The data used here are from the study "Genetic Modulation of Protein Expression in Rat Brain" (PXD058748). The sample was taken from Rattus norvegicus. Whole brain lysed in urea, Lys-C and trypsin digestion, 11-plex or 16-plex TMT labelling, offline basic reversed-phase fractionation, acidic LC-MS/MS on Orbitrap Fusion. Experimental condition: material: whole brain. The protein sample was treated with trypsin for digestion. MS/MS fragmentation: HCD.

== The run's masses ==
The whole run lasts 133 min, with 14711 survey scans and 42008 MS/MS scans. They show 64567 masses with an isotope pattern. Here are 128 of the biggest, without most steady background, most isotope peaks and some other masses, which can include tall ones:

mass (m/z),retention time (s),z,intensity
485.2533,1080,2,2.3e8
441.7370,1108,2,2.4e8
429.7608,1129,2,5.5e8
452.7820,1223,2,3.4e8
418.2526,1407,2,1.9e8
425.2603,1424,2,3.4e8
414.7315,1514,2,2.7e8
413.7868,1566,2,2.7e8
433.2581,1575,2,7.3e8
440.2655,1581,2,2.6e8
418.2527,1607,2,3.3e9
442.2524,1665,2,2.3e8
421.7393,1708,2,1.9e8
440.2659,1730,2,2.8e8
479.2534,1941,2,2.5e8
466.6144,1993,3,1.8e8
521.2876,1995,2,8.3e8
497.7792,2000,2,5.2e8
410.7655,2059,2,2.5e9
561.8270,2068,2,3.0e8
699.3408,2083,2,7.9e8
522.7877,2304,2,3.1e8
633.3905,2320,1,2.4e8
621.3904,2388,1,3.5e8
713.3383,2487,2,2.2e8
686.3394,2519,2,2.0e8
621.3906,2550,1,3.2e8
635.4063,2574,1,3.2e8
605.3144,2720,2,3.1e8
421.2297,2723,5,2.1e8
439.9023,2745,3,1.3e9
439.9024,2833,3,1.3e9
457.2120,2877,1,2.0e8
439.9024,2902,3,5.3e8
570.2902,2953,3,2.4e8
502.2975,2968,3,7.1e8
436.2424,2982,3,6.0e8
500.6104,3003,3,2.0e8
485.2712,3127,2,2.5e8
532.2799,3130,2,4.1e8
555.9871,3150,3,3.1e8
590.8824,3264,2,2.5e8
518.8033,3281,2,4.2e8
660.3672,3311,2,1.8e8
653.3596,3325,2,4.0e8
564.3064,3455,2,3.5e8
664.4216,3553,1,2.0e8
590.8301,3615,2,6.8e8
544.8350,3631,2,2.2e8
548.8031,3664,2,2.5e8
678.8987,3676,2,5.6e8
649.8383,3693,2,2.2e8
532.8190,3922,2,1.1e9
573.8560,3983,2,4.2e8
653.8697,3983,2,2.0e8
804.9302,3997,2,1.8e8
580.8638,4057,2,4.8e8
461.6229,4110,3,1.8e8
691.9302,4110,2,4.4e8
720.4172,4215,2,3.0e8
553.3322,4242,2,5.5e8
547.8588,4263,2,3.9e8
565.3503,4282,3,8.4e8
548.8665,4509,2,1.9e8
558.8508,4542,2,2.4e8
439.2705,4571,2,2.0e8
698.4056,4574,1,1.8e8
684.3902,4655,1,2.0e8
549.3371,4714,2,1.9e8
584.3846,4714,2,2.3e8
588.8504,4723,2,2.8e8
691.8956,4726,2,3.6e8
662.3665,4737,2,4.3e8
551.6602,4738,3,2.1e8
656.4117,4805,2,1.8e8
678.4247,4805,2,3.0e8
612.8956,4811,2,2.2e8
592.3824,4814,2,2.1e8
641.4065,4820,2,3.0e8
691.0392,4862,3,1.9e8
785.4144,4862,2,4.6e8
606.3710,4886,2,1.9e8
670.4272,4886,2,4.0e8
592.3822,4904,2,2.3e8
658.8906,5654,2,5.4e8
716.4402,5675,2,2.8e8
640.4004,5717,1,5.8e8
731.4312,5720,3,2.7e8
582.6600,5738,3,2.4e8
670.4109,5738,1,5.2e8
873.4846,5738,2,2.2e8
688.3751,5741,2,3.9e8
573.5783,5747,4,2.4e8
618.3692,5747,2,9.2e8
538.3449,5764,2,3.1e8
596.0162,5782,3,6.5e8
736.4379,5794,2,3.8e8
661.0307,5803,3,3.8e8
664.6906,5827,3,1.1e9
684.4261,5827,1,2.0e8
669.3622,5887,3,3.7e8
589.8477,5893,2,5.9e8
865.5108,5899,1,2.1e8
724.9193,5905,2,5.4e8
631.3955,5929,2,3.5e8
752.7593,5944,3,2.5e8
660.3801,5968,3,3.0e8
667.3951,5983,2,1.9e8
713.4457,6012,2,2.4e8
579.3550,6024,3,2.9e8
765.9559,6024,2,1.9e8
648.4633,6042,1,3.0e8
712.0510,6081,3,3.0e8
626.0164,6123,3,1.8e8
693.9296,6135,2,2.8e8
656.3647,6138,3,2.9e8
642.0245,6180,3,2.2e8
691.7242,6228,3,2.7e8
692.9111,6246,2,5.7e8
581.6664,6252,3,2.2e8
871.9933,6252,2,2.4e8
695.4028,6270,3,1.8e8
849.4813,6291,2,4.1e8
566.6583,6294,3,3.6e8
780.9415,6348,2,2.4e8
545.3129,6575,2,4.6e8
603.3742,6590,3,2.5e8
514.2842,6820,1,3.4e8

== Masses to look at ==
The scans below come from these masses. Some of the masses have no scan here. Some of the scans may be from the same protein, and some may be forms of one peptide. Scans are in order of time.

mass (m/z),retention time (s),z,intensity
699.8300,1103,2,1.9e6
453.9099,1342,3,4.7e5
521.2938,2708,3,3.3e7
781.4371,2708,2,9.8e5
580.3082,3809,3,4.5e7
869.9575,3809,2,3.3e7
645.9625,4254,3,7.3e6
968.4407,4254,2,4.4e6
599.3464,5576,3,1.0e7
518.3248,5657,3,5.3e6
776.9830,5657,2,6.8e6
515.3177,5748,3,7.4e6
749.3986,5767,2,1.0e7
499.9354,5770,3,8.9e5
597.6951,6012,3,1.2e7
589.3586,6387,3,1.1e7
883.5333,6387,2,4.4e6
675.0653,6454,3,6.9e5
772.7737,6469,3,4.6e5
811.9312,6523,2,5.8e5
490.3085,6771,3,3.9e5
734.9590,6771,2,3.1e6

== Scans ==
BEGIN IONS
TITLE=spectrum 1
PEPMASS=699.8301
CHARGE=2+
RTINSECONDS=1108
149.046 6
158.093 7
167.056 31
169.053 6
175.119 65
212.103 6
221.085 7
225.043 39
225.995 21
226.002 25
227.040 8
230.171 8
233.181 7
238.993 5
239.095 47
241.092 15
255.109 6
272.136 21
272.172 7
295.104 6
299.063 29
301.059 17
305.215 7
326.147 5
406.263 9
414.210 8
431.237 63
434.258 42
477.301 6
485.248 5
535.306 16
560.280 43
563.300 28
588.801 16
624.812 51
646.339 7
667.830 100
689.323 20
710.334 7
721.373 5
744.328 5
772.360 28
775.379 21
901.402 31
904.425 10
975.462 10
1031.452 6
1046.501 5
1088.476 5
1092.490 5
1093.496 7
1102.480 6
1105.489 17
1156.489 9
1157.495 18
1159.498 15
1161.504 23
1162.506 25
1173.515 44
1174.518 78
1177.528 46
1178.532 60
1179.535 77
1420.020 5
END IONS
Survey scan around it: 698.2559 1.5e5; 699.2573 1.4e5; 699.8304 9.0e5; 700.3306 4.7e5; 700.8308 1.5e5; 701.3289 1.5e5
Plausible peptides:
  (tmtpro)-EEM(ox)EEAANR: 99%
Annotation: y1 = 175.12, y4 = 431.24, y5 = 560.28, y6 = 689.32, b1 = 434.26, b2 = 563.30, b3 = 710.33, y1-NH3 = 158.09, y2-NH3 = 272.14, y4-NH3 = 414.21, y7-CH4SO = 772.36, y8-CH4SO = 901.40, b3-CH4SO = 646.34, b4-CH4SO = 775.38, b5-CH4SO = 904.43, b6-CH4SO = 975.46, b7-CH4SO = 1046.50, b7-H2O = 1092.49, a1 = 406.26, a2 = 535.31, p-CH4SO++ = 667.83, whole tag = 305.22

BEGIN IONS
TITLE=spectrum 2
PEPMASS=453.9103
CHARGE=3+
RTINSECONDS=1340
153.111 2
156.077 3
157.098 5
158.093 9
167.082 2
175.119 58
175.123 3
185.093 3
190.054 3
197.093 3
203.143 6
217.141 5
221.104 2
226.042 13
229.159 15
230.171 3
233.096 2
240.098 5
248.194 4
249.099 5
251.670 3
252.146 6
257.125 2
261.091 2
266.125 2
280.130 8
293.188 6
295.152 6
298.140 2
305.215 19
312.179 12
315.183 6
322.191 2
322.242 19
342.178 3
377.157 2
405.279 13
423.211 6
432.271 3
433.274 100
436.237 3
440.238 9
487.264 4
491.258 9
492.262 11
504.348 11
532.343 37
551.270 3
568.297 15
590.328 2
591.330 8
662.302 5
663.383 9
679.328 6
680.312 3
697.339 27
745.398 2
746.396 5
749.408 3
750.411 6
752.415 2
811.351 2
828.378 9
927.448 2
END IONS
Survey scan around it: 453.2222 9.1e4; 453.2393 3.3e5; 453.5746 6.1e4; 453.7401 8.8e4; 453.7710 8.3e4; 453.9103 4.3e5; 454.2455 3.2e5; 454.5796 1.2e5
Plausible peptides:
  (tmtpro)-QVMEQQHR: 99%
Annotation: y1 = 175.12, y2 = 312.18, y3 = 440.24, y4 = 568.30, y5 = 697.34, y6 = 828.38, y7 = 927.45, b1 = 433.27, b2 = 532.34, b3 = 663.38, y1-NH3 = 158.09, y2-NH3 = 295.15, y3-NH3 = 423.21, y4-NH3 = 551.27, y5-H2O = 679.33, y5-NH3 = 680.31, y6-NH3 = 811.35, a1 = 405.28, a2 = 504.35, internal ME-CO = 233.10, internal QQ = 257.13, internal ME = 261.09, internal QH = 266.13, whole tag = 305.22

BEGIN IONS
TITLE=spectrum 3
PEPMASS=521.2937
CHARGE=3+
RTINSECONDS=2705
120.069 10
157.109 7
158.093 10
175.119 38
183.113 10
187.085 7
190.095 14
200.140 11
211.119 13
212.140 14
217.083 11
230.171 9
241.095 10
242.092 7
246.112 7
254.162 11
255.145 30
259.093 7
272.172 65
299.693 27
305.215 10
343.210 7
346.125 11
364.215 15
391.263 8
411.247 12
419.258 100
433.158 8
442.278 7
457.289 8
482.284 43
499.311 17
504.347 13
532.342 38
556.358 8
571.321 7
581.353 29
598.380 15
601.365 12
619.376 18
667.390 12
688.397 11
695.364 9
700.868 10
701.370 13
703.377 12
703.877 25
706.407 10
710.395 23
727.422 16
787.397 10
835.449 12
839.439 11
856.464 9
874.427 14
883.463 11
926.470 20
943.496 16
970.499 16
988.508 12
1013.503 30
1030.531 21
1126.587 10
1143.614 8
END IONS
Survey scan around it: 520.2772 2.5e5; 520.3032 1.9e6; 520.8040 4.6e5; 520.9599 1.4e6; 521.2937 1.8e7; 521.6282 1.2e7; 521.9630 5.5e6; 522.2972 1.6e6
Plausible peptides:
  (tmtpro)-NLSSEEVARPR: 99%
Annotation: y1 = 175.12, y2 = 272.17, y4 = 499.31, y5 = 598.38, y5++ = 299.69, y6 = 727.42, y6++ = 364.22, y7 = 856.46, y8 = 943.50, y9 = 1030.53, y10 = 1143.61, b1 = 419.26, b2 = 532.34, b3 = 619.38, b4 = 706.41, b5 = 835.45, y1-H2O = 157.11, y1-NH3 = 158.09, y2-H2O = 254.16, y2-NH3 = 255.15, y3-NH3 = 411.25, y4-NH3 = 482.28, y5-NH3 = 581.35, y6-NH3 = 710.40, y7-NH3 = 839.44, y8-NH3 = 926.47, y9-NH3 = 1013.50, y10-NH3 = 1126.59, b3-H2O = 601.37, b4-H2O = 688.40, a1 = 391.26, a2 = 504.35, internal SE = 217.08, internal EE = 259.09, internal SEE = 346.13, internal SSEE = 433.16, whole tag = 305.22

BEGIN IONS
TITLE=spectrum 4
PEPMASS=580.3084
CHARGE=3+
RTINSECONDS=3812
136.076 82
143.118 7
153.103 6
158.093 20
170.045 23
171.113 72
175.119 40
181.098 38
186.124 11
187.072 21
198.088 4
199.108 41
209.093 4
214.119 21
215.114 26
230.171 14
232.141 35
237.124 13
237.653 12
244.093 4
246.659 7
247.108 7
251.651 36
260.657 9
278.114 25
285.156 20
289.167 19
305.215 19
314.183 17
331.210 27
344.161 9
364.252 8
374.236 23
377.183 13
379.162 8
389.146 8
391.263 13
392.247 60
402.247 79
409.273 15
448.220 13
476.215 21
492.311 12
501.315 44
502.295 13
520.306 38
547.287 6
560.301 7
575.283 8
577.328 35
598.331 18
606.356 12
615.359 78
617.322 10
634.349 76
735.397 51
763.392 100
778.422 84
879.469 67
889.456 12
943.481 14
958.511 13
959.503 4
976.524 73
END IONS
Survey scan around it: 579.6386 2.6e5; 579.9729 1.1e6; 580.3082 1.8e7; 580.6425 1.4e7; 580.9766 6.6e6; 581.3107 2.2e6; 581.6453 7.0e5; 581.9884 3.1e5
Plausible peptides:
  (tmtpro)-SQGGEPTYNVAVGR: 99%
Annotation: y1 = 175.12, y2 = 232.14, y3 = 331.21, y4 = 402.25, y5 = 501.32, y6 = 615.36, y7 = 778.42, y8 = 879.47, y9 = 976.52, b1 = 392.25, b2 = 520.31, b3 = 577.33, b4 = 634.35, b5 = 763.39, y1-NH3 = 158.09, y2-NH3 = 215.11, y3-NH3 = 314.18, y6-NH3 = 598.33, y9-H2O = 958.51, y9-NH3 = 959.50, b2-H2O = 502.30, b3-NH3 = 560.30, b4-NH3 = 617.32, b7-H2O = 943.48, a1 = 364.25, a2 = 492.31, a4 = 606.36, a5 = 735.40, internal VA-CO = 143.12, internal VA = 171.11, internal PT-H2O = 181.10, internal NV-CO = 186.12, internal GE = 187.07, internal PT = 199.11, internal NV = 214.12, internal GGE = 244.09, internal YN = 278.11, internal NVA = 285.16, internal YNV = 377.18, internal TYN = 379.16, internal YNVA = 448.22, internal PTYN = 476.22, internal PTYNV = 575.28, Y immonium = 136.08, whole tag = 305.22

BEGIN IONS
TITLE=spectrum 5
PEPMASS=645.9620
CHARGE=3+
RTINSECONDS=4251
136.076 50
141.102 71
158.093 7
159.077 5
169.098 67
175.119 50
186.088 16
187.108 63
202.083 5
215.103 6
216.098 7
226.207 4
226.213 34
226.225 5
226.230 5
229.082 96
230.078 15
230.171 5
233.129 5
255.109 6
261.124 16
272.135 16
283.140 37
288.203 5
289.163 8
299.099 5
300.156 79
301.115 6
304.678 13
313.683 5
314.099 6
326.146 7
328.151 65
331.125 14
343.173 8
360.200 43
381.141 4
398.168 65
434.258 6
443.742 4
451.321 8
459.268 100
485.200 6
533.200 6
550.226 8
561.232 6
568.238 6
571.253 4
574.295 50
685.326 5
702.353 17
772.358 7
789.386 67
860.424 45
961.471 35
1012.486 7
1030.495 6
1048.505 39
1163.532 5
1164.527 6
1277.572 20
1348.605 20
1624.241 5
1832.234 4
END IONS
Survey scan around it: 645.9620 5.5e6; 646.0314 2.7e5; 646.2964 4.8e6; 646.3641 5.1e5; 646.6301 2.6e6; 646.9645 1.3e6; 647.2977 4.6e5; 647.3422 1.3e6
Plausible peptides:
  (ac)-ADVYPANDSTASQDVANR: 99%
Annotation: y1 = 175.12, y2 = 289.16, y3 = 360.20, y4 = 459.27, y5 = 574.30, y6 = 702.35, y7 = 789.39, y8 = 860.42, y9 = 961.47, y10 = 1048.51, y11 = 1163.53, y12 = 1277.57, y13 = 1348.61, b2 = 229.08, b3 = 328.15, y1-NH3 = 158.09, y2-NH3 = 272.14, y3-NH3 = 343.17, y6-NH3 = 685.33, y7-NH3 = 772.36, y10-H2O = 1030.50, a3 = 300.16, internal PA-CO = 141.10, internal AS = 159.08, internal PA = 169.10, internal AN = 186.09, internal DV-CO = 187.11, internal ND-CO = 202.08, internal DV = 215.10, internal SQ = 216.10, internal ND = 230.08, internal YP-CO = 233.13, internal YP = 261.12, internal PAN = 283.14, internal AND = 301.12, internal SQD = 331.13, internal PAND = 398.17, internal PANDS = 485.20, Y immonium = 136.08, y11 iso1 = 1164.53

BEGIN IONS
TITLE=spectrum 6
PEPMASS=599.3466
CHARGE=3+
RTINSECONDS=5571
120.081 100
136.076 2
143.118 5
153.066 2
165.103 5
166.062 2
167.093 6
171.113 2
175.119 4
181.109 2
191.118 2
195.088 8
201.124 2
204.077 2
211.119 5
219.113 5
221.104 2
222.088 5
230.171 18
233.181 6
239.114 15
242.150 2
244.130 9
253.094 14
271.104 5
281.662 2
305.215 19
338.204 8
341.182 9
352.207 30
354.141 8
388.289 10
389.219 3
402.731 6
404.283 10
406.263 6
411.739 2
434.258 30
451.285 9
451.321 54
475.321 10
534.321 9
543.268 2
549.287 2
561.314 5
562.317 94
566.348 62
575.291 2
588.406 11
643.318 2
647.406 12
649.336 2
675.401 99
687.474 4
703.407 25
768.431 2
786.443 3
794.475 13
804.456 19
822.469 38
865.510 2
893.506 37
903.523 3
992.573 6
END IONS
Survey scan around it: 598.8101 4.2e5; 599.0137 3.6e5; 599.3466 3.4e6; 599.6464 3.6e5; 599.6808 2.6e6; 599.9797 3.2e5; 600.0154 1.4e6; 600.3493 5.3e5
Plausible peptides:
  (tmtpro)-EQLFAVTHDK(tmtpro): 99%
Annotation: y1 = 451.32, y2 = 566.35, y3 = 703.41, y3++ = 352.21, y4 = 804.46, y4++ = 402.73, y5 = 903.52, y7++ = 561.31, b1 = 434.26, b2 = 562.32, b3 = 675.40, b4 = 822.47, b5 = 893.51, b6 = 992.57, y4-H2O = 786.44, a1 = 406.26, a2 = 534.32, a3 = 647.41, a4 = 794.48, a5 = 865.51, internal AV-CO = 143.12, internal AV = 171.11, internal FA-CO = 191.12, internal VT = 201.12, internal TH-CO = 211.12, internal FA = 219.11, internal TH-H2O = 221.10, internal TH = 239.11, internal QL = 242.15, internal HD = 253.09, internal THD = 354.14, internal QLF = 389.22, F immonium = 120.08, whole tag = 305.22

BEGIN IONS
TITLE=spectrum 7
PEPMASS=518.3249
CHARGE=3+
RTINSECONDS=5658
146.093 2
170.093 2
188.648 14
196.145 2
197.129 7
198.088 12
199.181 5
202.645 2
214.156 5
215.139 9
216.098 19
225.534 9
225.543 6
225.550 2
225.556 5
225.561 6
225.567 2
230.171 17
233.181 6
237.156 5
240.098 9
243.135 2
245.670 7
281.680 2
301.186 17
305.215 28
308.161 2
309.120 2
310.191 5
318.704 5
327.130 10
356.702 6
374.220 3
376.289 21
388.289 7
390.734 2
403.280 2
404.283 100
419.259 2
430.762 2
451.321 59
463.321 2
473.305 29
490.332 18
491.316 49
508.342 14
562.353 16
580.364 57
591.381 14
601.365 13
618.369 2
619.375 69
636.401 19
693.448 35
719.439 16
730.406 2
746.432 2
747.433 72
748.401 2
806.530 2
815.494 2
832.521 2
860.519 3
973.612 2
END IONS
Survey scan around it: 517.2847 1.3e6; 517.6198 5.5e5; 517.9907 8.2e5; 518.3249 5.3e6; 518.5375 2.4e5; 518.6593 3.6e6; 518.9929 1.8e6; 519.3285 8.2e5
Plausible peptides:
  (tmtpro)-VSQQILEK(tmtpro): 99%
Annotation: y1 = 451.32, y2 = 580.36, y3 = 693.45, y4 = 806.53, b1 = 404.28, b2 = 491.32, b3 = 619.38, b4 = 747.43, b5 = 860.52, y2-H2O = 562.35, y2-H2O++ = 281.68, b2-H2O = 473.31, b3-H2O = 601.37, b4-NH3 = 730.41, a1 = 376.29, a2 = 463.32, a3 = 591.38, a4 = 719.44, a5 = 832.52, internal SQ-H2O = 198.09, internal LE-CO = 215.14, internal SQ = 216.10, internal LE = 243.14, whole tag = 305.22

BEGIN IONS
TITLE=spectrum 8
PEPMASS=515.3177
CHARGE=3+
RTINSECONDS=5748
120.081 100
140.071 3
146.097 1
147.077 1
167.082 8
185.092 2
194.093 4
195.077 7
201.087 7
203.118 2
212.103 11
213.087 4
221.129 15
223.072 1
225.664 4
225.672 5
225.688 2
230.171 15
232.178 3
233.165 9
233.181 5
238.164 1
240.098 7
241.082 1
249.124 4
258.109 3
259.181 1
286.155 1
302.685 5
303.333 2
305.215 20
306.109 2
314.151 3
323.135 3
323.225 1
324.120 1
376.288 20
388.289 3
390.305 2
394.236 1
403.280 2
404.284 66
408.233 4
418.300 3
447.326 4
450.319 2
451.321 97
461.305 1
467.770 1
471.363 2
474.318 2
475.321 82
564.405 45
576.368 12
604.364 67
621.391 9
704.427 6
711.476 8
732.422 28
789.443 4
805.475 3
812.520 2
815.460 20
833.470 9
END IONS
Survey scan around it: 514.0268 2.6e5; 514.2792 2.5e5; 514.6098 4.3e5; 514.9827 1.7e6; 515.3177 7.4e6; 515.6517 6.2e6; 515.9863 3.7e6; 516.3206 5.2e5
Plausible peptides:
  (tmtpro)-VAEQTFIK(tmtpro): 99%
Annotation: y1 = 451.32, y2 = 564.41, y3 = 711.48, y4 = 812.52, b1 = 404.28, b2 = 475.32, b3 = 604.36, b4 = 732.42, b5 = 833.47, b5-H2O = 815.46, a1 = 376.29, a2 = 447.33, a3 = 576.37, a4 = 704.43, a5 = 805.48, internal AE = 201.09, internal TF-CO = 221.13, internal EQ-H2O = 240.10, internal TF = 249.12, internal EQ = 258.11, F immonium = 120.08, whole tag = 305.22

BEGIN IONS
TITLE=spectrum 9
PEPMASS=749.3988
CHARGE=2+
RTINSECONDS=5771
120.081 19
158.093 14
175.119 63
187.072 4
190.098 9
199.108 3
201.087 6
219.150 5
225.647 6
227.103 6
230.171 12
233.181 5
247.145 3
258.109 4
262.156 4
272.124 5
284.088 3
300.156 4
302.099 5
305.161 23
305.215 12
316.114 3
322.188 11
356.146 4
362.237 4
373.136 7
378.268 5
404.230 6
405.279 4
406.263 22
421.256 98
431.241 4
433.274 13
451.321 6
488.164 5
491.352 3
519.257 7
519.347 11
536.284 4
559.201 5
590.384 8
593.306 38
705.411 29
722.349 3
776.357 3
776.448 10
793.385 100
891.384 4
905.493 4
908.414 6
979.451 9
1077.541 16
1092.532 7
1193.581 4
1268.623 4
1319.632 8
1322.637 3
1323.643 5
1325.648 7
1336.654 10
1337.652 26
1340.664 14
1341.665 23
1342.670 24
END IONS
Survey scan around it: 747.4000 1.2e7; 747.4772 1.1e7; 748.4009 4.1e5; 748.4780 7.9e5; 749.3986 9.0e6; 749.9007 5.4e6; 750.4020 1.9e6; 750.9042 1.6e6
Plausible peptides:
  (tmtpro)-TLADAEGDVFR: 99%
Annotation: y1 = 175.12, y2 = 322.19, y3 = 421.26, y4 = 536.28, y5 = 593.31, y6 = 722.35, y7 = 793.39, y8 = 908.41, y9 = 979.45, y10 = 1092.53, b1 = 406.26, b2 = 519.35, b3 = 590.38, b4 = 705.41, b5 = 776.45, b6 = 905.49, b8 = 1077.54, y1-NH3 = 158.09, y2-NH3 = 305.16, y3-NH3 = 404.23, y4-NH3 = 519.26, y7-NH3 = 776.36, y8-NH3 = 891.38, a1 = 378.27, a2 = 491.35, internal AD = 187.07, internal AE = 201.09, internal VF-CO = 219.15, internal VF = 247.15, internal ADA = 258.11, internal GDV = 272.12, internal EGD-H2O = 284.09, internal LAD = 300.16, internal EGD = 302.10, internal DAE = 316.11, internal DAEG = 373.14, F immonium = 120.08, whole tag = 305.22

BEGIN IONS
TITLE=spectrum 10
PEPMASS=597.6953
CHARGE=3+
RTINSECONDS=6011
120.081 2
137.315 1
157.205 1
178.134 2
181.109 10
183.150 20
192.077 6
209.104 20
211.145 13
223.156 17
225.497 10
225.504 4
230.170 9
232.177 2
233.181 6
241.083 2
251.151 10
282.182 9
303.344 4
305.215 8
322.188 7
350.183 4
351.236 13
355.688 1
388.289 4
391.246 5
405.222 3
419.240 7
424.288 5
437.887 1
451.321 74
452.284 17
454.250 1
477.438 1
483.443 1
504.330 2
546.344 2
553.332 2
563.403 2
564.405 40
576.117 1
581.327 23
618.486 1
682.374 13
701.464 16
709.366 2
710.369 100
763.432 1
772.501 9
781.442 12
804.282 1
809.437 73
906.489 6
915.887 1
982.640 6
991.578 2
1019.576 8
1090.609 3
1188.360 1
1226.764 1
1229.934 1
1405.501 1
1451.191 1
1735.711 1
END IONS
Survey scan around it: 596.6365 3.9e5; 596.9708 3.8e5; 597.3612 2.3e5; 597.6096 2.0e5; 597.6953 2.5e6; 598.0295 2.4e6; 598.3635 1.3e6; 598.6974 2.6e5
Plausible peptides:
  (tmtpro)-FEEVPIAHIK(tmtpro): 99%
Annotation: y1 = 451.32, y2 = 564.41, y3 = 701.46, y3++ = 351.24, y4 = 772.50, y6 = 982.64, b1 = 452.28, b2 = 581.33, b3 = 710.37, b4 = 809.44, b5 = 906.49, b6 = 1019.58, b7 = 1090.61, a1 = 424.29, a2 = 553.33, a3 = 682.37, a4 = 781.44, a6 = 991.58, internal AH-CO = 181.11, internal PI-CO = 183.15, internal AH = 209.10, internal PI = 211.15, internal HI-CO = 223.16, internal HI = 251.15, internal PIA = 282.18, internal IAH = 322.19, internal PIAH = 419.24, F immonium = 120.08, whole tag = 305.22

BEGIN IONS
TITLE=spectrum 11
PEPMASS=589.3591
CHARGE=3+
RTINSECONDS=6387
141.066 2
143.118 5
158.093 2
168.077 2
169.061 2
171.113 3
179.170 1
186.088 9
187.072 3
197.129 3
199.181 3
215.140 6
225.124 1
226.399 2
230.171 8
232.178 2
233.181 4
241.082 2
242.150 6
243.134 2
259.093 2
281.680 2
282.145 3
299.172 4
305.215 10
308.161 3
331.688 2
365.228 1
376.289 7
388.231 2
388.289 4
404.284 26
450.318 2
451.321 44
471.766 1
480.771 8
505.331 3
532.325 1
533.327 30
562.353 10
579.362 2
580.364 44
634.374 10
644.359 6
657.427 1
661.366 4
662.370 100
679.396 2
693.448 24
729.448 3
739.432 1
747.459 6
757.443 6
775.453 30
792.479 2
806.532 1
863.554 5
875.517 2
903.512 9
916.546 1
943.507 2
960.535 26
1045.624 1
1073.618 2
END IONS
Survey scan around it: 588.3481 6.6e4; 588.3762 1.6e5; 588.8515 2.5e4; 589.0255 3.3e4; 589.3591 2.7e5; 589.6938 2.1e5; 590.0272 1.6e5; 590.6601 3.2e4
Plausible peptides:
  (tmtpro)-VEELQGLLEK(tmtpro): 99%
Annotation: y1 = 451.32, y2 = 580.36, y3 = 693.45, y4 = 806.53, y5 = 863.55, b1 = 404.28, b2 = 533.33, b3 = 662.37, b4 = 775.45, b5 = 903.51, b6 = 960.54, b7 = 1073.62, y2-H2O = 562.35, y2-H2O++ = 281.68, b3-H2O = 644.36, b4-H2O = 757.44, b6-NH3 = 943.51, a1 = 376.29, a2 = 505.33, a3 = 634.37, a4 = 747.46, a5 = 875.52, a7 = 1045.62, internal GL-CO = 143.12, internal QG-CO = 158.09, internal GL = 171.11, internal QG = 186.09, internal EL-CO = 215.14, internal EL-H2O = 225.12, internal EE-H2O = 241.08, internal LQ = 242.15, internal EL = 243.13, internal EE = 259.09, internal LQG = 299.17, whole tag = 305.22

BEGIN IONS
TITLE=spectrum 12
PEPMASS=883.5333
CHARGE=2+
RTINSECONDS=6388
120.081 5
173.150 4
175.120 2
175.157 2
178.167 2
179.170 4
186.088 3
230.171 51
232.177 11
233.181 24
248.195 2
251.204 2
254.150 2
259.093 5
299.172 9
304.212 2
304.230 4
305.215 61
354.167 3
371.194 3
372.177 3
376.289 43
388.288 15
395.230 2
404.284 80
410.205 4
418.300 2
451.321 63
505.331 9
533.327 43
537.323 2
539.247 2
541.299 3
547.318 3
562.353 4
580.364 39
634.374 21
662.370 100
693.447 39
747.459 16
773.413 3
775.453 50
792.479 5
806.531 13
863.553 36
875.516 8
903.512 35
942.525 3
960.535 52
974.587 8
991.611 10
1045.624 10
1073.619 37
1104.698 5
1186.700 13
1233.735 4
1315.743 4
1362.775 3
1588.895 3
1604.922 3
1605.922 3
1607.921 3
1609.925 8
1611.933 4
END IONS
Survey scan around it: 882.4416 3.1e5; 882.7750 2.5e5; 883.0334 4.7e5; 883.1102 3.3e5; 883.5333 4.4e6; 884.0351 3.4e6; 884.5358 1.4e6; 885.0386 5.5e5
Same neutral mass as scan 11, at another charge and at about the same time. Shared peaks include that scan's b5, b6, b7, y1, y2, y3, y4 and y5.
Plausible peptides:
  (tmtpro)-VEELQGLLEK(tmtpro): 99%
Annotation: y1 = 451.32, y2 = 580.36, y3 = 693.45, y4 = 806.53, y5 = 863.55, y6 = 991.61, y7 = 1104.70, y8 = 1233.74, y9 = 1362.78, b1 = 404.28, b2 = 533.33, b3 = 662.37, b4 = 775.45, b5 = 903.51, b6 = 960.54, b7 = 1073.62, b8 = 1186.70, b9 = 1315.74, y2-H2O = 562.35, y6-NH3 = 974.59, b6-H2O = 942.53, a1 = 376.29, a2 = 505.33, a3 = 634.37, a4 = 747.46, a5 = 875.52, a7 = 1045.62, internal QG = 186.09, internal EE = 259.09, internal LQG = 299.17, internal EEL-H2O = 354.17, internal ELQ = 371.19, internal EEL = 372.18, whole tag = 305.22

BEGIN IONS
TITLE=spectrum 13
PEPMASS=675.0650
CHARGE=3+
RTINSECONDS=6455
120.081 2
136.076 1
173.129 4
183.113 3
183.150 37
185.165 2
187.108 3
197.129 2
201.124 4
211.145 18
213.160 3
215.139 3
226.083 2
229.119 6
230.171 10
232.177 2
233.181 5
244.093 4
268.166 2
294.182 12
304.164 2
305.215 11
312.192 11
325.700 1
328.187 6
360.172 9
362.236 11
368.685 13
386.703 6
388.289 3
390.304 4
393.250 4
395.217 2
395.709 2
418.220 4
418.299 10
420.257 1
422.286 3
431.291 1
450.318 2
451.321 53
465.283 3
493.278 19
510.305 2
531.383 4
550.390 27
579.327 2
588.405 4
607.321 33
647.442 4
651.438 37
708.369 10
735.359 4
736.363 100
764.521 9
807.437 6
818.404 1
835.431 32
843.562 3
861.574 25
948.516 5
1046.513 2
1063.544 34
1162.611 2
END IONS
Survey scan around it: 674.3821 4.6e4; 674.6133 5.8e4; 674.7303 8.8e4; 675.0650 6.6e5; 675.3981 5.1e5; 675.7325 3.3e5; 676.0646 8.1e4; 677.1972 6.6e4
Plausible peptides:
  (tmtpro)-GMNEVLDVPLTVK(tmtpro): 99%
Annotation: y1 = 451.32, y2 = 550.39, y3 = 651.44, y4 = 764.52, y5 = 861.57, y5++ = 431.29, b1 = 362.24, b2 = 493.28, b3 = 607.32, b4 = 736.36, b5 = 835.43, b6 = 948.52, b7 = 1063.54, b8 = 1162.61, y5-H2O = 843.56, y5-H2O++ = 422.29, b5-NH3 = 818.40, b7-NH3 = 1046.51, a2 = 465.28, a3 = 579.33, a4 = 708.37, a5 = 807.44, internal TV-CO = 173.13, internal TV-H2O = 183.11, internal PL-CO = 183.15, internal VL-CO = 185.17, internal VP = 197.13, internal TV = 201.12, internal PL = 211.15, internal VL = 213.16, internal LT = 215.14, internal NE-H2O = 226.08, internal EV = 229.12, internal NE = 244.09, internal PLT-H2O = 294.18, internal PLT = 312.19, internal VLD = 328.19, whole tag = 305.22

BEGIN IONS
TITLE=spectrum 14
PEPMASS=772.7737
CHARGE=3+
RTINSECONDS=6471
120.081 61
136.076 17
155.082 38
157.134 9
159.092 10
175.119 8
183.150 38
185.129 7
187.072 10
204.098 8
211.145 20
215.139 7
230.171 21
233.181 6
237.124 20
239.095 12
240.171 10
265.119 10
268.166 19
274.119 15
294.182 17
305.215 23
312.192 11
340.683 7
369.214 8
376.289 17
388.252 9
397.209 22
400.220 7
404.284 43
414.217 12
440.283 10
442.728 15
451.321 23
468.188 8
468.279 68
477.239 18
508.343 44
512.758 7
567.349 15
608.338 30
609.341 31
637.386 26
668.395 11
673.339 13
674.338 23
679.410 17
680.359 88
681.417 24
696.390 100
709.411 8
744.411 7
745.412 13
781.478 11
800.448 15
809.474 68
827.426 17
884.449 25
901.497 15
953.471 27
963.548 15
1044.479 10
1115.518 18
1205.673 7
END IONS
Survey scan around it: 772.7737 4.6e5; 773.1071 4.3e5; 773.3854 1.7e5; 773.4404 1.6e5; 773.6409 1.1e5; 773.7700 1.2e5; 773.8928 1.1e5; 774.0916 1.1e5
Plausible peptides:
  (tmtpro)-VYEIPGLEPITYEGK(tmtpro): 99%
Annotation: y1 = 451.32, y2 = 508.34, y3 = 637.39, y4 = 800.45, y5 = 901.50, b1 = 404.28, b2 = 567.35, b3 = 696.39, b4 = 809.47, b6 = 963.55, b8 = 1205.67, y11-H2O++ = 745.41, a1 = 376.29, a3 = 668.40, a4 = 781.48, internal IPG = 268.17, internal PIT-H2O = 294.18, internal PIT = 312.19, internal EIPG = 397.21, Y immonium = 136.08, whole tag = 305.22

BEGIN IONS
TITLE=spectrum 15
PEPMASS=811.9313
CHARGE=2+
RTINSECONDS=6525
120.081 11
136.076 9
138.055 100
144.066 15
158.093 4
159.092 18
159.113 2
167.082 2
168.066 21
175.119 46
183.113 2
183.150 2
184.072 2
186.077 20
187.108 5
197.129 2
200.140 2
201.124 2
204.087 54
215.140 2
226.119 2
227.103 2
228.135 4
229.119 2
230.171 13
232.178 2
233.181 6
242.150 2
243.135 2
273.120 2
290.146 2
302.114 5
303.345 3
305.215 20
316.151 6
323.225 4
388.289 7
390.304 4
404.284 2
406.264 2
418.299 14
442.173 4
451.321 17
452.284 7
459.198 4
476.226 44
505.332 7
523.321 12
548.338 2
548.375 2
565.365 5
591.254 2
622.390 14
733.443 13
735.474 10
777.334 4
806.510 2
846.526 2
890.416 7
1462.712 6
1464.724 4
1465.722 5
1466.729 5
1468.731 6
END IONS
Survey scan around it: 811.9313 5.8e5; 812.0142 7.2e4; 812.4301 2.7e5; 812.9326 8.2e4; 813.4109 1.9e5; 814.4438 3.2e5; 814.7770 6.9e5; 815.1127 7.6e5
Plausible peptides:
  (tmtpro)-LSVEIWDWDR: 99%
Annotation: y1 = 175.12, y2 = 290.15, y3 = 476.23, y4 = 591.25, y5 = 777.33, y6 = 890.42, b1 = 418.30, b2 = 505.33, b4 = 733.44, b5 = 846.53, y1-NH3 = 158.09, y2-NH3 = 273.12, y3-NH3 = 459.20, a1 = 390.30, internal SVE = 316.15, W immonium = 159.09, whole tag = 305.22

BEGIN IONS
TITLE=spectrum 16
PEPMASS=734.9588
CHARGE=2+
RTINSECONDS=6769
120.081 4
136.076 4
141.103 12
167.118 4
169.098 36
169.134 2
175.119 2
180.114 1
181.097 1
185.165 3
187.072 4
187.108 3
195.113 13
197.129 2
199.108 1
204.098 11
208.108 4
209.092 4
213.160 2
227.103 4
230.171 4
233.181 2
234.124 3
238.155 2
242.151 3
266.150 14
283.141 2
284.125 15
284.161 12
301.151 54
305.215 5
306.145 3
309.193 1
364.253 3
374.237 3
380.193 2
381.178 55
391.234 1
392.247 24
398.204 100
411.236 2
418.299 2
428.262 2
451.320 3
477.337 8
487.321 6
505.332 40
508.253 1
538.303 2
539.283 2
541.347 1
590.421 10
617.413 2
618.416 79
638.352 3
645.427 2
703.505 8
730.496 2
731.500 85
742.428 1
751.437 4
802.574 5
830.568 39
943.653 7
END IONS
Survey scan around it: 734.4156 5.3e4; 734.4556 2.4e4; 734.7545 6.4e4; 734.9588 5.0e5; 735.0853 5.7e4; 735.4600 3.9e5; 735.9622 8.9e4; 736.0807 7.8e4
Plausible peptides:
  (tmtpro)-SLLLVLQPPAN: 99%
Annotation: y2 = 204.10, y3 = 301.15, y4 = 398.20, b1 = 392.25, b2 = 505.33, b3 = 618.42, b4 = 731.50, b5 = 830.57, b6 = 943.65, y2-NH3 = 187.07, y3-H2O = 283.14, y3-NH3 = 284.13, y4-H2O = 380.19, y4-NH3 = 381.18, b2-H2O = 487.32, a1 = 364.25, a2 = 477.34, a3 = 590.42, a4 = 703.51, a5 = 802.57, internal PA-CO = 141.10, internal PP-CO = 167.12, internal PA = 169.10, internal LV-CO = 185.17, internal PP = 195.11, internal LV = 213.16, internal LQ = 242.15, internal PPA = 266.15, whole tag = 305.22

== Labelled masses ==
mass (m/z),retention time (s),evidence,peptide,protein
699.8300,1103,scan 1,(tmtpro)-EEM(ox)EEAANR,Arhgap44
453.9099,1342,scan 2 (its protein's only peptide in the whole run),(tmtpro)-QVMEQQHR,Evl (rests on one peptide)
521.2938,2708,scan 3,(tmtpro)-NLSSEEVARPR,Sgip1
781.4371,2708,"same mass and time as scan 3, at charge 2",(tmtpro)-NLSSEEVARPR,Sgip1
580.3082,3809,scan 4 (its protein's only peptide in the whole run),(tmtpro)-SQGGEPTYNVAVGR,Pfn2 (rests on one peptide)
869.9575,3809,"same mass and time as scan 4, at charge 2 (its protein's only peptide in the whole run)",(tmtpro)-SQGGEPTYNVAVGR,Pfn2 (rests on one peptide)
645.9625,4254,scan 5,(ac)-ADVYPANDSTASQDVANR,Prkca
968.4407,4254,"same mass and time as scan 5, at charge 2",(ac)-ADVYPANDSTASQDVANR,Prkca
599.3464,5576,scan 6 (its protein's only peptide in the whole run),(tmtpro)-EQLFAVTHDK(tmtpro),Pitrm1 (rests on one peptide)
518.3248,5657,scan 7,(tmtpro)-VSQQILEK(tmtpro),Acad9
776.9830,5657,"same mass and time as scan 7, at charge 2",(tmtpro)-VSQQILEK(tmtpro),Acad9
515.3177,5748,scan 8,(tmtpro)-VAEQTFIK(tmtpro),Sgip1
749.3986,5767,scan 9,(tmtpro)-TLADAEGDVFR,Aldh6a1
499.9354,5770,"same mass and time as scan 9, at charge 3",(tmtpro)-TLADAEGDVFR,Aldh6a1
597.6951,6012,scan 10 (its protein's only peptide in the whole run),(tmtpro)-FEEVPIAHIK(tmtpro),Mrps11 (rests on one peptide)
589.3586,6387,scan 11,(tmtpro)-VEELQGLLEK(tmtpro),Ppfia4
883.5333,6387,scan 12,(tmtpro)-VEELQGLLEK(tmtpro),Ppfia4
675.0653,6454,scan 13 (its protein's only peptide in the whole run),(tmtpro)-GMNEVLDVPLTVK(tmtpro),Dus3l (rests on one peptide)
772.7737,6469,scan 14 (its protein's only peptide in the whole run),(tmtpro)-VYEIPGLEPITYEGK(tmtpro),Mrpl37 (rests on one peptide)
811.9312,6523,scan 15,(tmtpro)-LSVEIWDWDR,Prkca
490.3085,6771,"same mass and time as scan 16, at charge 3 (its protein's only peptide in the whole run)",(tmtpro)-SLLLVLQPPAN,Man2c1 (rests on one peptide)
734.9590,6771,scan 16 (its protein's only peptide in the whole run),(tmtpro)-SLLLVLQPPAN,Man2c1 (rests on one peptide)

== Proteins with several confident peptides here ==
- Scans 3 and 8: 2 peptides of SH3-containing GRB2-like protein 3-interacting protein 1 (Sgip1, P0DJJ3). These scans cover residues 167-177 and 382-389 of its 827 residues.
- Scans 5 and 15: 2 peptides of Protein kinase C alpha type (Prkca, P05696). These scans cover residues 2-19 and 240-249 of its 672 residues.